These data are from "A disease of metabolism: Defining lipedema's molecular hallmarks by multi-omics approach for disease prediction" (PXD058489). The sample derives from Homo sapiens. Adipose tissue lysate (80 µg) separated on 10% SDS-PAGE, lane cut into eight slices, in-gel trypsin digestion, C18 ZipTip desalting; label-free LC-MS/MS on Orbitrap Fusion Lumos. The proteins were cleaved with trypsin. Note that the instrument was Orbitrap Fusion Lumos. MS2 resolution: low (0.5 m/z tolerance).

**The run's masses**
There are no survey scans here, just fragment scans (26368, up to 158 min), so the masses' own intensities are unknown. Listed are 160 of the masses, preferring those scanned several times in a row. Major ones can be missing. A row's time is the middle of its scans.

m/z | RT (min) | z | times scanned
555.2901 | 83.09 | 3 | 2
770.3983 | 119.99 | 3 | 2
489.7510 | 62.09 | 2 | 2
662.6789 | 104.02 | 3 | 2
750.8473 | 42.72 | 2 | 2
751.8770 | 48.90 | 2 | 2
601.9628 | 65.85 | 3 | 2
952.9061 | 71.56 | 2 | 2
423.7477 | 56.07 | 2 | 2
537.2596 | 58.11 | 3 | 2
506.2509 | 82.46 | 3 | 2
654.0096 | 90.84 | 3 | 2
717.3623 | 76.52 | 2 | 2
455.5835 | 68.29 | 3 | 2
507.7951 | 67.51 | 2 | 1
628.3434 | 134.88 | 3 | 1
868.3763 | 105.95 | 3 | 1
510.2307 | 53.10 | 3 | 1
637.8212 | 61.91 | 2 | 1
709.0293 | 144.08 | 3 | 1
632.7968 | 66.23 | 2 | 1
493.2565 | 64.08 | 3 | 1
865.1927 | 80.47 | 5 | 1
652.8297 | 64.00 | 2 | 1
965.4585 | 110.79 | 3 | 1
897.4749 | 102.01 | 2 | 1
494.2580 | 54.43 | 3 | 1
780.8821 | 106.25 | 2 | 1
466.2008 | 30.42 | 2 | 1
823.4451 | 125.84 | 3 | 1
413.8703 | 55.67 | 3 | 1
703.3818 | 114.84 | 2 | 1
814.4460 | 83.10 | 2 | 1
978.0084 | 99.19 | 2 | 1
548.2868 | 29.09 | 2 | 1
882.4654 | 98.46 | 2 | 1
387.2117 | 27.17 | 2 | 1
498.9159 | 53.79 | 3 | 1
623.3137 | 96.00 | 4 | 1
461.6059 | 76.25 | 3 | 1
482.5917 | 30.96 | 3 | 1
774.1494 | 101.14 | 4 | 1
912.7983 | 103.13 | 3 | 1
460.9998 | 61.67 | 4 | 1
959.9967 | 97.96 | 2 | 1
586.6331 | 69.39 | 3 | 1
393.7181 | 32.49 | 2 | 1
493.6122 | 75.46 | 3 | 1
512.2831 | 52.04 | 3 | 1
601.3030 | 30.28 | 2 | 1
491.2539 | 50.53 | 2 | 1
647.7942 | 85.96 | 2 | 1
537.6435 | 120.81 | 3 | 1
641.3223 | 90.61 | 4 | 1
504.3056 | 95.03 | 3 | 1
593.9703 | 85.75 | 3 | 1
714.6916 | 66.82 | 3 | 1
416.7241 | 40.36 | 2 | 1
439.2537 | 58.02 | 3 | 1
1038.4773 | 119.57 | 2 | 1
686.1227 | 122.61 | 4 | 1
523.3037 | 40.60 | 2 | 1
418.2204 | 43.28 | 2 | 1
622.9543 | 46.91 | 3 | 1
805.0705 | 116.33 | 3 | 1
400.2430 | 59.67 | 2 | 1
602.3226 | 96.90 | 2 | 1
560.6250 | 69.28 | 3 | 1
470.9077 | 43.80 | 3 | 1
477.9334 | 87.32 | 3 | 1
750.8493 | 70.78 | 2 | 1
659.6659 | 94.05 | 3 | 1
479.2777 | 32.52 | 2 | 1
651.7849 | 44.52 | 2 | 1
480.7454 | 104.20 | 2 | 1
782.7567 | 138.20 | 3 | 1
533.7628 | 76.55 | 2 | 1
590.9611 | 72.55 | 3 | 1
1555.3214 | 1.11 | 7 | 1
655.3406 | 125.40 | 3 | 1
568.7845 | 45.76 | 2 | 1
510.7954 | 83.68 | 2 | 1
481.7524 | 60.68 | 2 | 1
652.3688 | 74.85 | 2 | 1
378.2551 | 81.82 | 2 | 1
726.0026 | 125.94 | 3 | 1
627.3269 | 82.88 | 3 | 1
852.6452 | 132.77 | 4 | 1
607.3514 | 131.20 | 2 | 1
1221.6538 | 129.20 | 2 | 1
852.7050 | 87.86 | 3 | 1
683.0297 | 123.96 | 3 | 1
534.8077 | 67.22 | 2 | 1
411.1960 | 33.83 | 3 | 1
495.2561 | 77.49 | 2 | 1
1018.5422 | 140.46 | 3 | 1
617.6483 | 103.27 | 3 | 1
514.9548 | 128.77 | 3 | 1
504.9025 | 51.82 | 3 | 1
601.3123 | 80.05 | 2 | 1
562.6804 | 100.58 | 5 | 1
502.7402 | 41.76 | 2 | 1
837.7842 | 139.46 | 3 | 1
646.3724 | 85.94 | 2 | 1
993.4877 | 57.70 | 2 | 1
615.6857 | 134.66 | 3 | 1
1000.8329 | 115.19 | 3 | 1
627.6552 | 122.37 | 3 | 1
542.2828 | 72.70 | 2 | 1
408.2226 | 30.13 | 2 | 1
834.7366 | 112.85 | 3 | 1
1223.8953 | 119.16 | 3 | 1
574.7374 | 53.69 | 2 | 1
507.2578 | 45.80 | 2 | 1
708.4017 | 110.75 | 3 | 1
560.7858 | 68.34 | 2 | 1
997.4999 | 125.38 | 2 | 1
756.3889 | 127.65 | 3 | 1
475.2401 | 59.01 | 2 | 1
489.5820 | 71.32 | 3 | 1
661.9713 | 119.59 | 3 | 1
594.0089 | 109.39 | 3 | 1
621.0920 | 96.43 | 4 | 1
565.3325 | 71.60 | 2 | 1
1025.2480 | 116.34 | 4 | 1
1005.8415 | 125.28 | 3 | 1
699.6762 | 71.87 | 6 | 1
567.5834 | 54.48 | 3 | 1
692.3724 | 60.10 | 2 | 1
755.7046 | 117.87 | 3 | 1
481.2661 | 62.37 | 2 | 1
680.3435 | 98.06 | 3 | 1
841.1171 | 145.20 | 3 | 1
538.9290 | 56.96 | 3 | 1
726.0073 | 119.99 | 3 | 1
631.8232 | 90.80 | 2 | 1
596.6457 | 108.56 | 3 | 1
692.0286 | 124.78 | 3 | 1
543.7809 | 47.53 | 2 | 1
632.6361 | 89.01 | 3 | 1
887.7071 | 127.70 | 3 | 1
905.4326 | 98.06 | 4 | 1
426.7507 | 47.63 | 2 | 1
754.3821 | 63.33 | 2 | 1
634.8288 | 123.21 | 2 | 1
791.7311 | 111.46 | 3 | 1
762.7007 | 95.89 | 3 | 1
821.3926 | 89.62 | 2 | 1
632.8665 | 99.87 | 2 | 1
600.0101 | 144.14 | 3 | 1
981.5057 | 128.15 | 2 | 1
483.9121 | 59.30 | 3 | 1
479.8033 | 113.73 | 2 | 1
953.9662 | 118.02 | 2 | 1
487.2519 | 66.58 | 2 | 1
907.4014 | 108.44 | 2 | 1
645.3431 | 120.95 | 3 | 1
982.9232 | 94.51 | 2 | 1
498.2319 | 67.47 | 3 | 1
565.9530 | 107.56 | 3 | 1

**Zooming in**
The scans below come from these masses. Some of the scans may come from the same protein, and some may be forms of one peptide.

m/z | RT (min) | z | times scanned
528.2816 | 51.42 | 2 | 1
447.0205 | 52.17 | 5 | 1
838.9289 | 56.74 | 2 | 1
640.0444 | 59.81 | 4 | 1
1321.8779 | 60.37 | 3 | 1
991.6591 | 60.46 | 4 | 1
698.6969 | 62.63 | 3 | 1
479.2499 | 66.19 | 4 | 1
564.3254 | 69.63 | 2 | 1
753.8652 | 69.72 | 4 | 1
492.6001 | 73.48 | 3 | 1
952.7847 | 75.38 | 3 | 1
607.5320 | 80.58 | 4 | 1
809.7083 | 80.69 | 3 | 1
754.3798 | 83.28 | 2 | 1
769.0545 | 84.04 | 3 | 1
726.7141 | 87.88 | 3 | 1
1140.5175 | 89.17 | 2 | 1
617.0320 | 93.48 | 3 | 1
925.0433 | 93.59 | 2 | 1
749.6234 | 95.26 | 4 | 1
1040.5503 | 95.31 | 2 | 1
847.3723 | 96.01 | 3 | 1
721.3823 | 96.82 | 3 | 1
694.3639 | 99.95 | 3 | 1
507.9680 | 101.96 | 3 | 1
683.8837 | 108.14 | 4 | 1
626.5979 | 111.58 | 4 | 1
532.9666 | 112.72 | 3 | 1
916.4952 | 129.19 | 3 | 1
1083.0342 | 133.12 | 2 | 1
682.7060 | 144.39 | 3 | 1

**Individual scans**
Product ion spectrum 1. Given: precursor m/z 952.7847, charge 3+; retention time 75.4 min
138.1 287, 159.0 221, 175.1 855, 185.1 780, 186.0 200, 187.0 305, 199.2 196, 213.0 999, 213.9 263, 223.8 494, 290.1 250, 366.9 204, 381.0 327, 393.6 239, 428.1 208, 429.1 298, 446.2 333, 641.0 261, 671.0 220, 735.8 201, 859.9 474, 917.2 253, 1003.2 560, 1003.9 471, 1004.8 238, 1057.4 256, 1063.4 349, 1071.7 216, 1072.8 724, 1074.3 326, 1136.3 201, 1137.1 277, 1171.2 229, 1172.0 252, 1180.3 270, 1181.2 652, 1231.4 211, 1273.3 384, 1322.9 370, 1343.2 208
Peptide: VLVSVSEHTWTEQPEAESSQADRDR (confidence 99%)
Protein: Ankyrin-1 (ANK1, P16157)
Assigned peaks:
| m/z | ion |
|---|---|
| 159.0 | imm W |
| 175.1 | y1 |
| 185.1 | a2 |
| 213.0 | b2 |
| 223.8 | y3^2 |
| 290.1 | y2 |
| 428.1 | y3-18 |
| 429.1 | y3-17 |
| 446.2 | y3 |
| 735.8 | y13-18^2 |
| 859.9 | y15^2 |
| 1003.2 | y17^2 |
| 1063.4 | y9 |
| 1071.7 | y18^2 |
| 1136.3 | y19^2 |
| 1171.2 | y20-18^2 |
| 1180.3 | y20^2 |
| 1273.3 | y22^2 |
| 1322.9 | y23^2 |

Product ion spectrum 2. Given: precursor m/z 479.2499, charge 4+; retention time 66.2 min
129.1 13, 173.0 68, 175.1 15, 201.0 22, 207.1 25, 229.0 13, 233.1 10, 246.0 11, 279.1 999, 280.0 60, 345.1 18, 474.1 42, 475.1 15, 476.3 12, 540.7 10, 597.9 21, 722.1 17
Peptide: VDKTLEQHENFVEVAR (confidence 99%)
Protein: Ankyrin-1 (ANK1, P16157)
Assigned peaks:
| m/z | ion |
|---|---|
| 173.0 | y3^2 |
| 279.1 | b5^2 |
| 474.1 | y4 |
| 475.1 | y4 isotope |
| 597.9 | b10^2 |

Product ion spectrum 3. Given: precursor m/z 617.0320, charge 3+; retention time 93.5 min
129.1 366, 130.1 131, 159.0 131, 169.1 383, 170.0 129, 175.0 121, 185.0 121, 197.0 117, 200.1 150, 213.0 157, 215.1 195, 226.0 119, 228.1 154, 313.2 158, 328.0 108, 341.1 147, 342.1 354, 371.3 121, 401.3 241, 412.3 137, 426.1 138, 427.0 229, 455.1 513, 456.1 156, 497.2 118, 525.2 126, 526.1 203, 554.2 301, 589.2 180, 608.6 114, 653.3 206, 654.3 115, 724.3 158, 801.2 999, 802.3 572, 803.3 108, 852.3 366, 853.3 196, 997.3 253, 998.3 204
Peptide: VKLALQAQPVPDELVTK (confidence 99%)
Protein: Ankyrin-1 (ANK1, P16157)
Assigned peaks:
| m/z | ion |
|---|---|
| 200.1 | a2 |
| 228.1 | b2 |
| 313.2 | a3 |
| 341.1 | b3 |
| 401.3 | y7^2 |
| 427.0 | b8^2 |
| 497.2 | a5 |
| 525.2 | b5 |
| 554.2 | y10-18^2 |
| 589.2 | y5 |
| 653.3 | b6 |
| 654.3 | b6 isotope |
| 724.3 | b7 |
| 801.2 | y7 |
| 802.3 | y7 isotope |
| 852.3 | b8 |
| 853.3 | b8 isotope |
| 997.3 | y9 |
| 998.3 | y9 isotope |

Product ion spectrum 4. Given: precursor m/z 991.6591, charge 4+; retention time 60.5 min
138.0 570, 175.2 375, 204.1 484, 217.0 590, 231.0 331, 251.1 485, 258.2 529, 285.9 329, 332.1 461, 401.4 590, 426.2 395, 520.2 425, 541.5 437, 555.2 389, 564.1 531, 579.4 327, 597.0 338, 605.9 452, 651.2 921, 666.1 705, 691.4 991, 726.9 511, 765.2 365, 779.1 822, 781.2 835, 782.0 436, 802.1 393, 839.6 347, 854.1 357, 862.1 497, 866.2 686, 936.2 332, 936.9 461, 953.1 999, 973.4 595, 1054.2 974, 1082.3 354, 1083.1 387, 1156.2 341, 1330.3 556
Peptide: LHSAEQDADDEAADDTDDTSSVTSSASSTTSSQSGSGTSR (confidence 90%)
Protein: (E3-independent) E2 ubiquitin-conjugating enzyme (UBE2O, Q9C0C9)
Assigned peaks:
| m/z | ion |
|---|---|
| 175.2 | y1 |
| 251.1 | b2 |
| 541.5 | b10^2 |
| 564.1 | y6 |
| 651.2 | y7 |
| 666.1 | b6 |
| 779.1 | y8 |
| 781.2 | b7 |
| 866.2 | y9 |
| 953.1 | y10 |
| 1054.2 | y11 |
| 1082.3 | b10 |
| 1083.1 | y23^2 |

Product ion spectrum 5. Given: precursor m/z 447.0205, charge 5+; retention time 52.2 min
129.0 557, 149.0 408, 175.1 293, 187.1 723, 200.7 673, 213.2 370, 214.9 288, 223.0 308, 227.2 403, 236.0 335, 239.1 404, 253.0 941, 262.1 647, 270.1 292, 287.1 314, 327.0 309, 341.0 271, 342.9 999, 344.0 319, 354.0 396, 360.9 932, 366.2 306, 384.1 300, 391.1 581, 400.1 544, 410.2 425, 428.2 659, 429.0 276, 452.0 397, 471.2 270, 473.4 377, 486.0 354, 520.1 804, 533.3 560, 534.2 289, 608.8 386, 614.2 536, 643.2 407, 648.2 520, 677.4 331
Peptide: LRGTADVTHDLQEM(ox)KEESR (confidence 99%)
Protein: Solute carrier family 2, facilitated glucose transporter member 1 (SLC2A1, P11166)
Assigned peaks:
| m/z | ion |
|---|---|
| 175.1 | y1 |
| 214.9 | b4^2 |
| 262.1 | y2 |
| 270.1 | b2 |
| 327.0 | b3 |
| 391.1 | y3 |
| 428.2 | b4 |
| 471.2 | a5 |
| 520.1 | y4 |
| 648.2 | y5 |

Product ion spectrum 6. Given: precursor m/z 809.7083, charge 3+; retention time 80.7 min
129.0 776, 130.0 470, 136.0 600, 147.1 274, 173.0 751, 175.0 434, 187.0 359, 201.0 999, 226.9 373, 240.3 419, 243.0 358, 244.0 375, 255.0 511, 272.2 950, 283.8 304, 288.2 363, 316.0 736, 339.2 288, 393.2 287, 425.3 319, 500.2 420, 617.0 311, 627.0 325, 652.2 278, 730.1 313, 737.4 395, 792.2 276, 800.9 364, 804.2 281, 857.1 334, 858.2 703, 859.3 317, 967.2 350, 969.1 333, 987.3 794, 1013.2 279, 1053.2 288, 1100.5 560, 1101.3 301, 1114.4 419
Peptide: AEDSDATGHEWKLEGALSEEPR (confidence 99%)
Protein: Ankyrin-1 (ANK1, P16157)
Assigned peaks:
| m/z | ion |
|---|---|
| 173.0 | a2 |
| 175.0 | y1 |
| 201.0 | b2 |
| 272.2 | y2 |
| 316.0 | b3 |
| 987.3 | y9 |
| 1013.2 | b10 or y18^2 |
| 1100.5 | y10 |
| 1101.3 | y10 isotope |
| 1114.4 | y20^2 |

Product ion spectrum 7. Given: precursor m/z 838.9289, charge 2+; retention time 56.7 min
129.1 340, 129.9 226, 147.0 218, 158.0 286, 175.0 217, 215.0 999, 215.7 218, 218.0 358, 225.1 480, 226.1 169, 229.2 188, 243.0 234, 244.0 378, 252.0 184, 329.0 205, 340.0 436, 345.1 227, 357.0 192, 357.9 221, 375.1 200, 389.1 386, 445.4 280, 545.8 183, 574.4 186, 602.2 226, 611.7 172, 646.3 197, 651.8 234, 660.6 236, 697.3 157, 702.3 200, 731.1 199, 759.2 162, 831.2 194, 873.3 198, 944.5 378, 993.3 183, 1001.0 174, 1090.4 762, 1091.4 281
Peptide: EIDQTPYKQEINAK (confidence 99%)
Protein: Aldehyde oxidase (AOX1, Q06278)
Assigned peaks:
| m/z | ion |
|---|---|
| 129.1 | y1-18 |
| 147.0 | y1 |
| 215.0 | a2 |
| 218.0 | y2 |
| 225.1 | b2-18 |
| 243.0 | b2 |
| 340.0 | b3-18 |
| 357.9 | b3 |
| 445.4 | y4 |
| 545.8 | y9^2 |
| 574.4 | y5 |
| 660.6 | y11^2 |
| 702.3 | y6 |
| 993.3 | y8 |
| 1090.4 | y9 |
| 1091.4 | y9 isotope |

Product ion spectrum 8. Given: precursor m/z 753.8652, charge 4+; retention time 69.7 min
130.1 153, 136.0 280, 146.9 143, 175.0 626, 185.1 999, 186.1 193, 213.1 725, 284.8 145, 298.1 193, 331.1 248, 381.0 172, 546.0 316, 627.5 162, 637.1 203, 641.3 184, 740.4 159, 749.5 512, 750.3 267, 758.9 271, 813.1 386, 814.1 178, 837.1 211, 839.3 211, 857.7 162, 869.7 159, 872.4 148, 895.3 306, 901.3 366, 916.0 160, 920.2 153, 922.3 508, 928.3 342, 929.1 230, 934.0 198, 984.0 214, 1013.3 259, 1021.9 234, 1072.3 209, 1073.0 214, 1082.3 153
Peptide: VLVSVSEHTWTEQPEAESSQADRDRR (confidence 90%)
Protein: Ankyrin-1 (ANK1, P16157)
Assigned peaks:
| m/z | ion |
|---|---|
| 175.0 | y1 |
| 185.1 | a2 |
| 213.1 | b2 |
| 331.1 | y2 |
| 546.0 | y9^2 |
| 749.5 | parent-18^4 |
| 758.9 | y13^2 |
| 839.3 | y21^3 |
| 872.4 | y22^3 |
| 901.3 | y23^3 |
| 934.0 | y24^3 |
| 1021.9 | y17-18^2 |

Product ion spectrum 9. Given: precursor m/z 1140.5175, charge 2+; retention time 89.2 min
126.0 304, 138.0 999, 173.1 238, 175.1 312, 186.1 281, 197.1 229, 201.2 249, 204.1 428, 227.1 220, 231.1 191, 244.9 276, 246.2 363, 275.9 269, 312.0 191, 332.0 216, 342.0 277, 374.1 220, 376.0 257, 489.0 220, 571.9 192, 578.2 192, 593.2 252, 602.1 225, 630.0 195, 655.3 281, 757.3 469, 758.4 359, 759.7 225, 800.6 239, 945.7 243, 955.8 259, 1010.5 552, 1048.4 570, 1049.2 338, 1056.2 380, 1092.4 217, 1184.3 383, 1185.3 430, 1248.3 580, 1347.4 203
Peptide: LSEDEETEVQEQM(ox)NLLNSR (confidence 90%)
Protein: Dystrophin (DMD, P11532)
Assigned peaks:
| m/z | ion |
|---|---|
| 173.1 | a2 |
| 175.1 | y1 |
| 201.2 | b2 |
| 244.9 | y2-17 |
| 312.0 | b3-18 |
| 376.0 | y3 |
| 489.0 | y4 |
| 602.1 | y5 |
| 1248.3 | y10 |
| 1347.4 | y11 |

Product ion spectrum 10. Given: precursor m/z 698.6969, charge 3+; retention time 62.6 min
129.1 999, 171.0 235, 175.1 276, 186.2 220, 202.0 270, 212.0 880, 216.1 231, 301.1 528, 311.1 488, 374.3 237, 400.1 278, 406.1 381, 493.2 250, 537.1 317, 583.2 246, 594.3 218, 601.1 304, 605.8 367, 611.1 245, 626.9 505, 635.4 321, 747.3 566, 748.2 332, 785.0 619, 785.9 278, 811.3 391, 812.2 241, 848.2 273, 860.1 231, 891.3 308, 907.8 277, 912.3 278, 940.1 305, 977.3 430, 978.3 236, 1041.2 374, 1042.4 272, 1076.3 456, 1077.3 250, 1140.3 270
Peptide: GASPNVSNVKVETPLHM(ox)AAR (confidence 99%)
Protein: Ankyrin-1 (ANK1, P16157)
Assigned peaks:
| m/z | ion |
|---|---|
| 129.1 | b2 |
| 175.1 | y1 |
| 216.1 | b3 |
| 301.1 | y5^2 |
| 406.1 | y7^2 |
| 601.1 | y5 |
| 626.9 | y17^3 |
| 747.3 | b15^2 |
| 785.0 | y14^2 |
| 811.3 | y7 |
| 812.2 | y7 isotope |
| 891.3 | y16^2 |
| 912.3 | y8 |
| 940.1 | y17^2 |
| 1041.2 | y9 |
| 1140.3 | y10 |

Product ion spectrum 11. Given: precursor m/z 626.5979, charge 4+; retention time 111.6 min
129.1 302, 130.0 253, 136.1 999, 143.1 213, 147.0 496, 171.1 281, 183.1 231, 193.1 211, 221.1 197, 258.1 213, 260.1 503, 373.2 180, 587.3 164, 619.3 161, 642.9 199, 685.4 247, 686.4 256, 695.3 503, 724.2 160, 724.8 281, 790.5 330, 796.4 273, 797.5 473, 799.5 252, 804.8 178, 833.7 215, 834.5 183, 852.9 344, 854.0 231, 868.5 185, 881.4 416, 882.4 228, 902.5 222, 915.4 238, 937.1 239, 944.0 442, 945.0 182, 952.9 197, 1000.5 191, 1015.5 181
Peptide: LGYSPLHQAAQQGHTDIVTLLLK (confidence 99%)
Protein: Ankyrin-1 (ANK1, P16157)
Assigned peaks:
| m/z | ion |
|---|---|
| 129.1 | y1-18 |
| 136.1 | imm Y |
| 143.1 | a2 |
| 147.0 | y1 |
| 171.1 | b2 |
| 260.1 | y2 |
| 373.2 | y3 |
| 587.3 | y5 |
| 686.4 | y6 |
| 695.3 | y19^3 |
| 797.5 | y22^3 |
| 799.5 | y7 |
| 804.8 | y15^2 |
| 852.9 | b16^2 |
| 868.5 | y16^2 |
| 937.1 | y17^2 |
| 1000.5 | b19-18^2 |
| 1015.5 | y9 |

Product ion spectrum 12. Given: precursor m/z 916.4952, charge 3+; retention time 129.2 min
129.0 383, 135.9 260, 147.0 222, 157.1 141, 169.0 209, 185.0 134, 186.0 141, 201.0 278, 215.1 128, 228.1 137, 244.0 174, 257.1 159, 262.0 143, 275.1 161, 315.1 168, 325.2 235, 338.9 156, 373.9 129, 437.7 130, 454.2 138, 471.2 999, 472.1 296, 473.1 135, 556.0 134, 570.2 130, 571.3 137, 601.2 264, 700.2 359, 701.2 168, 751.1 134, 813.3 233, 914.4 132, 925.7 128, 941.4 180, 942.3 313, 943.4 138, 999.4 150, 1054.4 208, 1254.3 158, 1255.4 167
Peptide: SRDIEVLEGM(ox)SLFAELSGNLVPVKK (confidence 99%)
Protein: Ankyrin-1 (ANK1, P16157)
Assigned peaks:
| m/z | ion |
|---|---|
| 129.0 | y1-18 |
| 147.0 | y1 |
| 244.0 | b2 |
| 257.1 | y2-18 |
| 275.1 | y2 |
| 454.2 | y4-17 or b4-18 |
| 471.2 | y4 |
| 570.2 | y5 |
| 601.2 | b5 |
| 700.2 | b6 |
| 813.3 | b7 |
| 914.4 | a8 |
| 941.4 | y9 |
| 942.3 | b8 |
| 943.4 | b8 isotope |
| 999.4 | b9 |
| 1054.4 | y10 |

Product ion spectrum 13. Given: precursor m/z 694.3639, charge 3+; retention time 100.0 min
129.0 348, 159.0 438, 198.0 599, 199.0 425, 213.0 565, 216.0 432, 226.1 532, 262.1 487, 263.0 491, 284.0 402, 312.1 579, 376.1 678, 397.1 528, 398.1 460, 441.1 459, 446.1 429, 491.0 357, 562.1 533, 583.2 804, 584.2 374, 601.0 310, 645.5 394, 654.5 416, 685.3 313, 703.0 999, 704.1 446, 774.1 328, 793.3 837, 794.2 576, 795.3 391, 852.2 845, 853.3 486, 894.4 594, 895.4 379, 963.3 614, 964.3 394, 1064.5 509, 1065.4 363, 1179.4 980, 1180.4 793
Peptide: GASVNFTPQN(deam)GITPLHIASR (confidence 85%)
Protein: Ankyrin-1 (ANK1, P16157)
Assigned peaks:
| m/z | ion |
|---|---|
| 129.0 | b2 |
| 198.0 | b3-18 |
| 216.0 | b3 |
| 262.1 | y2 |
| 397.1 | y7^2 |
| 446.1 | y4 |
| 583.2 | y5 |
| 584.2 | y5 isotope |
| 654.5 | y12^2 |
| 703.0 | y13^2 |
| 793.3 | y7 |
| 894.4 | y8 |
| 895.4 | y8 isotope |
| 1064.5 | y10 |
| 1065.4 | y10 isotope |
| 1179.4 | y11 |
| 1180.4 | y11 isotope |

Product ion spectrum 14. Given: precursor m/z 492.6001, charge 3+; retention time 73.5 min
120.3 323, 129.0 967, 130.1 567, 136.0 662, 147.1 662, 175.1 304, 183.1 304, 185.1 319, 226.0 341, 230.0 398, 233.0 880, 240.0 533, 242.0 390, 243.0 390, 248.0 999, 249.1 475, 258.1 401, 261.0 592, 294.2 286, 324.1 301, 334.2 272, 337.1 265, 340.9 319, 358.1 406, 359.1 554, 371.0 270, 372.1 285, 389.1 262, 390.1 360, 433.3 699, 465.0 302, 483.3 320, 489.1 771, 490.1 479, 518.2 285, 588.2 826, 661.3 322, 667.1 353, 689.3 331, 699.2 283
Peptide: FLEQQNQVLQTK (confidence 90%)
Protein: Keratin, type II cytoskeletal 2 epidermal (KRT2, P35908) (or a close relative), a common contaminant
Assigned peaks:
| m/z | ion |
|---|---|
| 129.0 | y1-18 |
| 147.1 | y1 |
| 233.0 | a2 |
| 248.0 | y2 |
| 261.0 | b2 |
| 390.1 | b3 |
| 489.1 | y4 |
| 518.2 | b4 |
| 588.2 | y5 |
| 699.2 | y6-17 |

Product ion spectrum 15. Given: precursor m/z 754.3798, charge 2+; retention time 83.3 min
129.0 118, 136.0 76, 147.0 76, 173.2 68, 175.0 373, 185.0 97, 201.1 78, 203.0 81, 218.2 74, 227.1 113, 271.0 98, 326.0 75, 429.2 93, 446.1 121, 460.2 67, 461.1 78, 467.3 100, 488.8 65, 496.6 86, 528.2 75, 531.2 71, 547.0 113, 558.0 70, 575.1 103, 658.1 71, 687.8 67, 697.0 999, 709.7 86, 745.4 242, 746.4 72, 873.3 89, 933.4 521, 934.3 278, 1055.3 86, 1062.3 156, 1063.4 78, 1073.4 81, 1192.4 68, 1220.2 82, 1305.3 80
Peptide: DSSREPGGSLSFLR (confidence 99%)
Protein: Ankyrin-1 (ANK1, P16157)
Assigned peaks:
| m/z | ion |
|---|---|
| 175.0 | y1 or a2 |
| 185.0 | b2-18 |
| 203.0 | b2 |
| 271.0 | y2-17 |
| 429.2 | b4-17 |
| 446.1 | b4 |
| 467.3 | y9^2 |
| 547.0 | a5 |
| 558.0 | b5-17 |
| 575.1 | b5 |
| 687.8 | y13-18^2 |
| 697.0 | y13^2 |
| 745.4 | parent-18^2 |
| 873.3 | b9 |
| 933.4 | y9 |
| 934.3 | y9 isotope |
| 1055.3 | b11-18 |
| 1062.3 | y10 |
| 1063.4 | y10 isotope |
| 1073.4 | b11 |

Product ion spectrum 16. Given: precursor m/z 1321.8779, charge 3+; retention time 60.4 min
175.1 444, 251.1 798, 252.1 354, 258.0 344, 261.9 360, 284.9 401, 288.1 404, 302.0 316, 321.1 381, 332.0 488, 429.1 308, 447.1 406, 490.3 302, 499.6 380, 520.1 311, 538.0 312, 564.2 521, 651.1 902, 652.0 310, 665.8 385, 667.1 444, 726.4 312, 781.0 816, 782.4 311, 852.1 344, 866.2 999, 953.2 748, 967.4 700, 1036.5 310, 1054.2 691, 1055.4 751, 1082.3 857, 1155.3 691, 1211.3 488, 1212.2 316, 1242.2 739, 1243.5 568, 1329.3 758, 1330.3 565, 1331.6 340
The same neutral mass as scan 4, at another charge and at about the same time. Shared peaks include that scan's b7, b10, y1, y6, y7, y9, y10 and y11.
Peptide: LHSAEQDADDEAADDTDDTSSVTSSASSTTSSQSGSGTSR (confidence 90%)
Protein: (E3-independent) E2 ubiquitin-conjugating enzyme (UBE2O, Q9C0C9)
Assigned peaks:
| m/z | ion |
|---|---|
| 175.1 | y1 |
| 251.1 | b2 |
| 261.9 | y2 |
| 538.0 | b5 |
| 564.2 | y6 |
| 651.1 | y7 |
| 652.0 | y7 isotope |
| 781.0 | b7 |
| 852.1 | b8 |
| 866.2 | y9 |
| 953.2 | y10 |
| 967.4 | b9 |
| 1054.2 | y11 |
| 1082.3 | b10 |
| 1155.3 | y12 |
| 1211.3 | b11 |
| 1212.2 | b11 isotope |
| 1242.2 | y13 |
| 1329.3 | y14 |
| 1330.3 | y14 isotope |

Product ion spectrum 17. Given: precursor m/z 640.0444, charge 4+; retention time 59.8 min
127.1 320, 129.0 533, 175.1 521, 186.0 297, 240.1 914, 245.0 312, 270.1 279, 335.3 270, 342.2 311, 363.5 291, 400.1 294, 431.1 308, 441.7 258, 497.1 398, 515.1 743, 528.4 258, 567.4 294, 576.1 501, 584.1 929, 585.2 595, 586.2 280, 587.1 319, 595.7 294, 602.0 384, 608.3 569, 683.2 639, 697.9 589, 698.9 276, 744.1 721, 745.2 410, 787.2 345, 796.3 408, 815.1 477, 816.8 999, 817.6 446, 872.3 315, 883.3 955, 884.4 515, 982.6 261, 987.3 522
Peptide: RQDDATGAGQDSEN(deam)EVSLVSGHQR (confidence 30%) / RQDDATGAGQ(deam)DSENEVSLVSGHQR (confidence 10%)
Positional isomers that this scan does not fully resolve.
Protein: Ankyrin-1 (ANK1, P16157), if the peptide is right
Assigned peaks for the first candidate:
| m/z | ion |
|---|---|
| 129.0 | a1 |
| 175.1 | y1 |
| 342.2 | y6^2 |
| 363.5 | b7-18^2 |
| 400.1 | b3 |
| 497.1 | y4 |
| 515.1 | b4 |
| 584.1 | y5 |
| 602.0 | b12^2 |
| 683.2 | y6 |
| 744.1 | b7 |
| 745.2 | b7 isotope |
| 796.3 | y7 |
| 815.1 | b8 |
| 872.3 | b9 |
| 883.3 | y8 |
| 884.4 | y8 isotope |
| 987.3 | b19^2 |

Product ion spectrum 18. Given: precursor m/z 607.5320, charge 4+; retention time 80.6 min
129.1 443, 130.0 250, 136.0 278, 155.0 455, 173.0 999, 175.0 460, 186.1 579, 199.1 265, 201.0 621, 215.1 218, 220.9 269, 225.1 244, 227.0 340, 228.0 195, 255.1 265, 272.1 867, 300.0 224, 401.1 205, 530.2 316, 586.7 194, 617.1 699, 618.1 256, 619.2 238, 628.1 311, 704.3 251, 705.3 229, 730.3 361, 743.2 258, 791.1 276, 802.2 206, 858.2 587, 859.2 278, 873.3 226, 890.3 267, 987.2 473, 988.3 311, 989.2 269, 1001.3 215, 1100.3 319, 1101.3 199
The same neutral mass as scan 6, in a different charge state and at about the same time. Recurring here: that scan's b2, y1, y2, y9 and y10.
Peptide: AEDSDATGHEWKLEGALSEEPR (confidence 99%)
Protein: Ankyrin-1 (ANK1, P16157)
Assigned peaks:
| m/z | ion |
|---|---|
| 173.0 | a2 |
| 175.0 | y1 |
| 201.0 | b2 |
| 255.1 | y2-17 |
| 272.1 | y2 |
| 401.1 | y3 |
| 530.2 | y4 |
| 617.1 | y5 |
| 618.1 | y5 isotope |
| 730.3 | y6 |
| 743.2 | y20^3 |
| 858.2 | y8 |
| 859.2 | y8 isotope |
| 987.2 | y9 |
| 988.3 | y9 isotope |
| 1100.3 | y10 |
| 1101.3 | y10 isotope |

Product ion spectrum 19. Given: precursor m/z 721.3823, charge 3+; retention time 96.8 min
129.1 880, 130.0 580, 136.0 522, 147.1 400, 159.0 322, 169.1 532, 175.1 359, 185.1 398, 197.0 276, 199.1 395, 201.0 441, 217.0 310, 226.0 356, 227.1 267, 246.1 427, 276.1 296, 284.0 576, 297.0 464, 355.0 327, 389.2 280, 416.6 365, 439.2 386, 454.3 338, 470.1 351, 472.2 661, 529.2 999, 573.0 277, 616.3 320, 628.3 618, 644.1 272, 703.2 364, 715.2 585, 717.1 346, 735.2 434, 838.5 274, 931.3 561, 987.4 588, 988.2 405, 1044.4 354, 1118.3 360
Peptide: FKYPQAPVIMGNTSVGPEVK (confidence 99%)
Protein: Aldehyde oxidase (AOX1, Q06278)
Assigned peaks:
| m/z | ion |
|---|---|
| 136.0 | imm Y |
| 147.1 | y1 |
| 246.1 | y2 |
| 276.1 | b2 |
| 416.6 | b7^2 |
| 439.2 | b3 |
| 472.2 | y4 |
| 529.2 | y5 |
| 616.3 | y12^2 |
| 628.3 | y6 |
| 715.2 | y7 |
| 735.2 | b6 |
| 931.3 | b8 |
| 987.4 | y10 |
| 988.2 | y10 isotope |
| 1044.4 | b9 |
| 1118.3 | y11 |

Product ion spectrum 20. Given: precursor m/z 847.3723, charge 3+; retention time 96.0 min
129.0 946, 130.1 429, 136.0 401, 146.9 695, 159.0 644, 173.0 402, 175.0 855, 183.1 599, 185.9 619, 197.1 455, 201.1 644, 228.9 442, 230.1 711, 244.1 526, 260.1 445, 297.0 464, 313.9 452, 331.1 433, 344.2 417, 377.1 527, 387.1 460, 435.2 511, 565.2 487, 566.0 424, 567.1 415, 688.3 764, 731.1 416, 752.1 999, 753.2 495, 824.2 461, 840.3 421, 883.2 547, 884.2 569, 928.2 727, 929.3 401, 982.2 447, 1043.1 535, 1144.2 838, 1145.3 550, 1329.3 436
Peptide: unassigned

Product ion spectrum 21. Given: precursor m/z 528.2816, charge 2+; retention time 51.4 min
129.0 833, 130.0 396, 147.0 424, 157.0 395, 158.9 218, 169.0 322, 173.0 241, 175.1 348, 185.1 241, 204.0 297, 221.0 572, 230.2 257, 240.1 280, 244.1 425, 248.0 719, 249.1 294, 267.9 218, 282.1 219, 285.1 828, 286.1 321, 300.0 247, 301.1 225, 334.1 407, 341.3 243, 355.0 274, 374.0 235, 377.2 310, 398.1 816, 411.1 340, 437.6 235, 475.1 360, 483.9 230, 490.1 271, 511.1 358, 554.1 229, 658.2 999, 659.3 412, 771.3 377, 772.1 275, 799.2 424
Peptide: M(ox)HLPALETK (confidence 99%)
Protein: Dystrophin (DMD, P11532)
Assigned peaks:
| m/z | ion |
|---|---|
| 129.0 | y1-18 |
| 147.0 | y1 |
| 230.2 | y2-18 |
| 248.0 | y2 |
| 285.1 | b2 |
| 377.2 | y3 |
| 398.1 | b3 |
| 490.1 | y4 |
| 658.2 | y6 |
| 659.3 | y6 isotope |
| 771.3 | y7 |

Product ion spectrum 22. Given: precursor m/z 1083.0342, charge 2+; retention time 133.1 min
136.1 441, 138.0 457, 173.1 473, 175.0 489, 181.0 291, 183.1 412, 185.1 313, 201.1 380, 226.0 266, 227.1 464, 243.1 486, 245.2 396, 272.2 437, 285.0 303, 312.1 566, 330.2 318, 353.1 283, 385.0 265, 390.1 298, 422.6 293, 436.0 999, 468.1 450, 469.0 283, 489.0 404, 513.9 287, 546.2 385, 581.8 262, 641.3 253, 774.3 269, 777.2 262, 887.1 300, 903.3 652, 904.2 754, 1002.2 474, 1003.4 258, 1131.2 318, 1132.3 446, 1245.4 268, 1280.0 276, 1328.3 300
Peptide: LEM(ox)PSSLM(ox)LEVPALADFNR (confidence 90%)
Protein: Dystrophin (DMD, P11532)
Assigned peaks:
| m/z | ion |
|---|---|
| 175.0 | y1 |
| 226.0 | b2-17 |
| 243.1 | b2 |
| 390.1 | b3 |
| 436.0 | y3 |
| 774.3 | b7 |
| 903.3 | y8 |
| 1002.2 | y9 |
| 1003.4 | y9 isotope |
| 1131.2 | y10 |

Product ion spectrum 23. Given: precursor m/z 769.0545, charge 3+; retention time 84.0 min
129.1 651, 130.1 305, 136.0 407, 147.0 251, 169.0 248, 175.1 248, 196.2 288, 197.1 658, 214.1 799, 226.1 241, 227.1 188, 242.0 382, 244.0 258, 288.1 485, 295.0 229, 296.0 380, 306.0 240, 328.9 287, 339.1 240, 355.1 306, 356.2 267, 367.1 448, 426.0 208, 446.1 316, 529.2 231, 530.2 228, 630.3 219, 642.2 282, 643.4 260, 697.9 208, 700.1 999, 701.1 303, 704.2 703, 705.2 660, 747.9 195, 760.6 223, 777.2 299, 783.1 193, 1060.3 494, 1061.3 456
Peptide: QLAAYIADKVDAAQM(ox)PQEAQK (confidence 60%)
Protein: Dystrophin (DMD, P11532), if the peptide is right
Assigned peaks:
| m/z | ion |
|---|---|
| 129.1 | y1-18 |
| 136.0 | imm Y |
| 147.0 | y1 |
| 214.1 | a2 |
| 242.0 | b2 |
| 295.0 | b3-18 |
| 296.0 | b3-17 |
| 367.1 | b4-17 |
| 529.2 | b5-18 |
| 630.3 | b12^2 |
| 642.2 | b6-18 |
| 700.1 | y6 |
| 701.1 | y6 isotope |

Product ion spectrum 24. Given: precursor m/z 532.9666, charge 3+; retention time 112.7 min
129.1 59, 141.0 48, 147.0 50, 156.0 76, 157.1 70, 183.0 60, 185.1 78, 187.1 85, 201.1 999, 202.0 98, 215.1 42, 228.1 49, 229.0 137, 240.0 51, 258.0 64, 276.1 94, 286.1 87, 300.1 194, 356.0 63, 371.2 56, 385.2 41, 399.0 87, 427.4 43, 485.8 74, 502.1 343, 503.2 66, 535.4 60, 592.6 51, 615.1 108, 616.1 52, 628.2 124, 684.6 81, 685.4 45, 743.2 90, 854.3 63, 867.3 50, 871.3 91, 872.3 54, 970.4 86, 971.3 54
Peptide: DILADVVQKLPEEK (confidence 99%)
Protein: Aldehyde oxidase (AOX1, Q06278)
Assigned peaks:
| m/z | ion |
|---|---|
| 147.0 | y1 |
| 201.1 | a2 |
| 229.0 | b2 |
| 258.0 | y2-18 |
| 276.1 | y2 |
| 385.2 | a4 |
| 485.8 | y8^2 |
| 502.1 | y4 |
| 503.2 | y4 isotope |
| 535.4 | y9^2 |
| 592.6 | y10^2 |
| 615.1 | y5 |
| 616.1 | y5 isotope |
| 628.2 | y11^2 |
| 684.6 | y12^2 |
| 743.2 | y6 |
| 854.3 | b8 |
| 871.3 | y7 |
| 872.3 | y7 isotope |
| 970.4 | y8 |
| 971.3 | y8 isotope |

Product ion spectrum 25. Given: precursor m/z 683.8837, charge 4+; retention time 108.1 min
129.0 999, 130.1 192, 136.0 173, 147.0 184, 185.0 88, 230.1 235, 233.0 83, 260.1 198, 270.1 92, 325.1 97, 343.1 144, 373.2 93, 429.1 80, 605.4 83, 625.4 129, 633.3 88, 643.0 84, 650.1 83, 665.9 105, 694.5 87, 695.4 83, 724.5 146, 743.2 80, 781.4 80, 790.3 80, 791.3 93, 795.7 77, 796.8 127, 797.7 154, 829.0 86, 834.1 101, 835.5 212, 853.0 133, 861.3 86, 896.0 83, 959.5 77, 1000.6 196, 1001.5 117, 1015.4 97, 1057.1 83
Compared with scan 11, the neutral mass is about 229.14 Da heavier. Recurring here: that scan's y1, y2 and y3.
Peptide: TKLGYSPLHQAAQQGHTDIVTLLLK (confidence 90%)
Protein: Ankyrin-1 (ANK1, P16157)
Assigned peaks:
| m/z | ion |
|---|---|
| 129.0 | y1-18 |
| 136.0 | imm Y |
| 147.0 | y1 |
| 230.1 | b2 |
| 260.1 | y2 |
| 343.1 | b3 |
| 373.2 | y3 |
| 605.4 | y11^2 |
| 633.3 | b6-17 |

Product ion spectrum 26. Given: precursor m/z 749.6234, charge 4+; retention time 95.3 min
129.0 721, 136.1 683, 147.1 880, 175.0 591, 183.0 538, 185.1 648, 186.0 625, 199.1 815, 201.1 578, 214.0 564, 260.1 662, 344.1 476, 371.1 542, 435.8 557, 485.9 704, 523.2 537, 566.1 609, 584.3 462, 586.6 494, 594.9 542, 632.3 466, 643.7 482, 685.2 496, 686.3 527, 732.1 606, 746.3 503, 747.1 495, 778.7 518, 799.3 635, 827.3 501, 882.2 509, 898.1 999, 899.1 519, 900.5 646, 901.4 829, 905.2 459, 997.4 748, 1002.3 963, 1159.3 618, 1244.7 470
Peptide: VNSLTHM(ox)VVVVDESSGDHATAALEEQLK (confidence 90%)
Protein: Dystrophin (DMD, P11532)
Assigned peaks:
| m/z | ion |
|---|---|
| 129.0 | y1-18 |
| 147.1 | y1 |
| 214.0 | b2 |
| 260.1 | y2 |
| 746.3 | b22^3 |
| 778.7 | y15^2 |
| 799.3 | b7 |
| 901.4 | y8 |
| 997.4 | b9 or b19^2 |
| 1002.3 | y9 |

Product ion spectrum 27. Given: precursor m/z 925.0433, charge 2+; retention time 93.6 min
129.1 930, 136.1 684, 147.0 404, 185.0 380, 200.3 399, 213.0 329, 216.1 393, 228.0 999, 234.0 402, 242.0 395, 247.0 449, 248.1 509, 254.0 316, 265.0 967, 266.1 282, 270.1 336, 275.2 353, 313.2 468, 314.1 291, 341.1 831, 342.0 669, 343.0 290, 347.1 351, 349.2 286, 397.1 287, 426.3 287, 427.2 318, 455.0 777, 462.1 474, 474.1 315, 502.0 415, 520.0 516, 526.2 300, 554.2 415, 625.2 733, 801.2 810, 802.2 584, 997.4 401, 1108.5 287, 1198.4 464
The same neutral mass as scan 3, in a different charge state and at about the same time. Shared peaks include scan 3's b2, b3, y7 and y9.
Peptide: VKLALQAQPVPDELVTK (confidence 90%)
Protein: Ankyrin-1 (ANK1, P16157)
Assigned peaks:
| m/z | ion |
|---|---|
| 129.1 | y1-18 |
| 147.0 | y1 |
| 228.0 | b2 |
| 248.1 | y2 |
| 313.2 | a3 |
| 341.1 | b3 |
| 347.1 | y3 |
| 801.2 | y7 |
| 997.4 | y9 |
| 1108.5 | y10-17 |

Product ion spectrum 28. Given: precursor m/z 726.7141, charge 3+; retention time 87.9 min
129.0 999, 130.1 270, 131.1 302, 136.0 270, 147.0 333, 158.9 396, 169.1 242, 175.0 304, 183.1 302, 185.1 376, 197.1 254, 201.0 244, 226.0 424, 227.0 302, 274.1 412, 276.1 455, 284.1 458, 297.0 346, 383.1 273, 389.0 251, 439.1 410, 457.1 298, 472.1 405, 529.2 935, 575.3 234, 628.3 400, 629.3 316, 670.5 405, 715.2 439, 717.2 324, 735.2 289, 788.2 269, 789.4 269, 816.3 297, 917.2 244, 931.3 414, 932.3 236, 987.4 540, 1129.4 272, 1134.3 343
Against scan 19, the neutral mass is about 16.00 Da heavier. Recurring here: scan 19's b6, b8, y1, y4, y5, y6, y7 and y10. Moved by the same mass: that scan's y11 to 1134.3.
Peptide: FKYPQAPVIM(ox)GNTSVGPEVK (confidence 99%)
Protein: Aldehyde oxidase (AOX1, Q06278)
Assigned peaks:
| m/z | ion |
|---|---|
| 129.0 | y1-18 |
| 136.0 | imm Y |
| 147.0 | y1 |
| 276.1 | b2 |
| 439.1 | b3 |
| 472.1 | y4 |
| 529.2 | y5 |
| 628.3 | y6 |
| 715.2 | y7 |
| 717.2 | b6-18 |
| 735.2 | b6 |
| 816.3 | y8 |
| 931.3 | b8 |
| 932.3 | b8 isotope |
| 987.4 | y10 |
| 1134.3 | y11 |

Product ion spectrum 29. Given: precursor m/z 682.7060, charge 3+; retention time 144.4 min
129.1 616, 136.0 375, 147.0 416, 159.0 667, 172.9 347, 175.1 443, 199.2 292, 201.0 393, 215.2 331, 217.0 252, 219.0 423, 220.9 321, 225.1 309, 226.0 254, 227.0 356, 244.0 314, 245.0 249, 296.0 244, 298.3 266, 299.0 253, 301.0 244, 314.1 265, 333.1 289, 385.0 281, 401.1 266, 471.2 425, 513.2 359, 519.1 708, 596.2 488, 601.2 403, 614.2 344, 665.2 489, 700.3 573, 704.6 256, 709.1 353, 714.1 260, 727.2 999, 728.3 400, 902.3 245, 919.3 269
Peptide: HQPRSAQVGSRLDALQGPK selected as M+1 (confidence 40%)
Protein: Coiled-coil domain-containing protein 57 (CCDC57, Q2TAC2), if the peptide is right
Assigned peaks:
| m/z | ion |
|---|---|
| 129.1 | y1-18 |
| 147.0 | y1 |
| 215.2 | y4^2 |
| 244.0 | y2 |
| 301.0 | y3 |
| 333.1 | y9^3 |
| 519.1 | b4 |

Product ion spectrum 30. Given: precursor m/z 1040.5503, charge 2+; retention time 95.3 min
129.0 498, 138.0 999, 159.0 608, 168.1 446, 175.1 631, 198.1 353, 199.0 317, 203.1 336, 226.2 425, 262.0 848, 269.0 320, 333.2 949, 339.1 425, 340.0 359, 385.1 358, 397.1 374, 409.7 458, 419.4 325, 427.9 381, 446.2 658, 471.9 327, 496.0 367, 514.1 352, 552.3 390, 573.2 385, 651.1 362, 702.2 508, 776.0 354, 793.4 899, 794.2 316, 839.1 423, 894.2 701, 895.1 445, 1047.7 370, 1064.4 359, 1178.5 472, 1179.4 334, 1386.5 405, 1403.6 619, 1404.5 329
Compared with scan 13, the neutral mass is about 0.98 Da lighter. Shared peaks include that scan's b2, y2, y4, y7, y8 and y10.
Peptide: GASVNFTPQNGITPLHIASR (confidence 99%)
Protein: Ankyrin-1 (ANK1, P16157)
Assigned peaks:
| m/z | ion |
|---|---|
| 129.0 | b2 |
| 175.1 | y1 |
| 198.1 | b3-18 |
| 262.0 | y2 |
| 333.2 | y3 |
| 446.2 | y4 |
| 702.2 | y13^2 |
| 793.4 | y7 |
| 794.2 | y7 isotope |
| 894.2 | y8 |
| 895.1 | y8 isotope |
| 1064.4 | y10 |
| 1178.5 | y11 |
| 1179.4 | y11 isotope |
| 1403.6 | y13 |
| 1404.5 | y13 isotope |

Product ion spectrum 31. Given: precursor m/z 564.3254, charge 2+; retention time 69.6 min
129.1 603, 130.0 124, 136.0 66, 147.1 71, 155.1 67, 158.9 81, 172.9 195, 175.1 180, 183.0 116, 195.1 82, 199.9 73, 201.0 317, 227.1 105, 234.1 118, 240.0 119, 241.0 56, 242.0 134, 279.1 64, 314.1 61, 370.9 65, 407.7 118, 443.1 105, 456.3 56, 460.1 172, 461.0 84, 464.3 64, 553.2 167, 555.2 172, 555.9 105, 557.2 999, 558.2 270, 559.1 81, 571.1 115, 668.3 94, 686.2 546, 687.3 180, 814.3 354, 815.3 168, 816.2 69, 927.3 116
Peptide: TVIDKSHLSK (confidence 95%)
Protein: Sperm-associated antigen 1 (SPAG1, Q07617)
Assigned peaks:
| m/z | ion |
|---|---|
| 129.1 | y1-18 |
| 147.1 | y1 |
| 172.9 | a2 |
| 183.0 | b2-18 |
| 201.0 | b2 |
| 234.1 | y2 |
| 279.1 | b5^2 |
| 314.1 | b3 |
| 407.7 | y7^2 |
| 464.3 | y8^2 |
| 553.2 | y5-18 |
| 555.2 | parent-18^2 |
| 557.2 | b5 |
| 558.2 | b5 isotope |
| 571.1 | y5 |
| 814.3 | y7 |
| 815.3 | y7 isotope |
| 927.3 | y8 |

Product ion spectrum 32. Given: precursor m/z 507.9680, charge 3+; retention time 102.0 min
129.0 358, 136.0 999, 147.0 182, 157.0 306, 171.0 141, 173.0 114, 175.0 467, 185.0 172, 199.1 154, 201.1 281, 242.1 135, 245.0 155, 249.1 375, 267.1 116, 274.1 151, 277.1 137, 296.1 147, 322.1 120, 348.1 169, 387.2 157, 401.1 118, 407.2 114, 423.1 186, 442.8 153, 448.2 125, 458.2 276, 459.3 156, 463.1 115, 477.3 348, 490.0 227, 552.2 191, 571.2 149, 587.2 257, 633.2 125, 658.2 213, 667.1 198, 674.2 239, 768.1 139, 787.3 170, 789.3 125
Peptide: LYSLKQDLLSTLK (confidence 99%)
Protein: Dystrophin (DMD, P11532)
Assigned peaks:
| m/z | ion |
|---|---|
| 129.0 | y1-18 |
| 136.0 | imm Y |
| 147.0 | y1 |
| 242.1 | y2-18 |
| 249.1 | a2 |
| 277.1 | b2 |
| 448.2 | y4 |
| 477.3 | b4 |
| 587.2 | b5-18 |
| 674.2 | y6 |
| 789.3 | y7 |

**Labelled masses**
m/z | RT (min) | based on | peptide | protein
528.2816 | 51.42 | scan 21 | M(ox)HLPALETK | DMD
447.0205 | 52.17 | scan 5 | LRGTADVTHDLQEM(ox)KEESR | SLC2A1
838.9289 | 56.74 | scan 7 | EIDQTPYKQEINAK | AOX1
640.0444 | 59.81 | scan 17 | RQDDATGAGQDSEN(deam)EVSLVSGHQR (only a guess) | ANK1, if the peptide is right
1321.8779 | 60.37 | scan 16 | LHSAEQDADDEAADDTDDTSSVTSSASSTTSSQSGSGTSR | UBE2O
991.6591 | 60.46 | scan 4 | LHSAEQDADDEAADDTDDTSSVTSSASSTTSSQSGSGTSR | UBE2O
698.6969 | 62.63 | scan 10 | GASPNVSNVKVETPLHM(ox)AAR | ANK1
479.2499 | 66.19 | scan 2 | VDKTLEQHENFVEVAR | ANK1
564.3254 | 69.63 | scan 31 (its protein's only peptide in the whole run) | TVIDKSHLSK | SPAG1 (rests on one peptide)
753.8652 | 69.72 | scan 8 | VLVSVSEHTWTEQPEAESSQADRDRR | ANK1
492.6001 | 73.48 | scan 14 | FLEQQNQVLQTK | KRT2 (or a close relative), a contaminant
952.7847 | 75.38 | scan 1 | VLVSVSEHTWTEQPEAESSQADRDR | ANK1
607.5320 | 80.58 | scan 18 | AEDSDATGHEWKLEGALSEEPR | ANK1
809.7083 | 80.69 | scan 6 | AEDSDATGHEWKLEGALSEEPR | ANK1
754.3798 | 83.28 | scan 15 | DSSREPGGSLSFLR | ANK1
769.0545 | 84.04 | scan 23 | QLAAYIADKVDAAQM(ox)PQEAQK (uncertain) | DMD, if the peptide is right
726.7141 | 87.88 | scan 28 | FKYPQAPVIM(ox)GNTSVGPEVK | AOX1
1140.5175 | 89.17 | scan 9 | LSEDEETEVQEQM(ox)NLLNSR | DMD
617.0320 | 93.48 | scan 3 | VKLALQAQPVPDELVTK | ANK1
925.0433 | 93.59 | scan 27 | VKLALQAQPVPDELVTK | ANK1
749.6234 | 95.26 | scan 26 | VNSLTHM(ox)VVVVDESSGDHATAALEEQLK | DMD
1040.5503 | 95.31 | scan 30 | GASVNFTPQNGITPLHIASR | ANK1
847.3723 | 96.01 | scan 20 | no label | -
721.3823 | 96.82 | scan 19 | FKYPQAPVIMGNTSVGPEVK | AOX1
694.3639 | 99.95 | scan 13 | GASVNFTPQN(deam)GITPLHIASR | ANK1
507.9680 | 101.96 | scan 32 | LYSLKQDLLSTLK | DMD
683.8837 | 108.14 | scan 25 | TKLGYSPLHQAAQQGHTDIVTLLLK | ANK1
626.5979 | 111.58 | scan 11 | LGYSPLHQAAQQGHTDIVTLLLK | ANK1
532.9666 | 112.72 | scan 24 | DILADVVQKLPEEK | AOX1
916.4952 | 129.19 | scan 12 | SRDIEVLEGM(ox)SLFAELSGNLVPVKK | ANK1
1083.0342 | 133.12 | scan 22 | LEM(ox)PSSLM(ox)LEVPALADFNR | DMD
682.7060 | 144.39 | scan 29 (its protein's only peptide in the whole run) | HQPRSAQVGSRLDALQGPK selected as M+1 (only a guess) | CCDC57, if the peptide is right (rests on one peptide)

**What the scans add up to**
- Scans 1, 2, 3, 6, 8, 10, 11, 12, 13, 15, 18, 25, 27 and 30: 11 peptides of Ankyrin-1 (ANK1, P16157). These scans cover residues 229-248, 427-446, 731-755, 1104-1120, 1266-1306, 1331-1344, 1590-1611 and 1753-1778 of its 1881 residues. Scan 17 may belong here too.
- Scans 7, 19, 24 and 28: 3 peptides of Aldehyde oxidase (AOX1, Q06278). These scans cover residues 257-276, 317-330 and 958-971 of its 1338 residues.
- Scans 9, 21, 22, 26 and 32: 5 peptides of Dystrophin (DMD, P11532). These scans cover residues 412-430, 507-534, 620-632, 1483-1491 and 2459-2477 of its 3685 residues. Scan 23 may belong here too.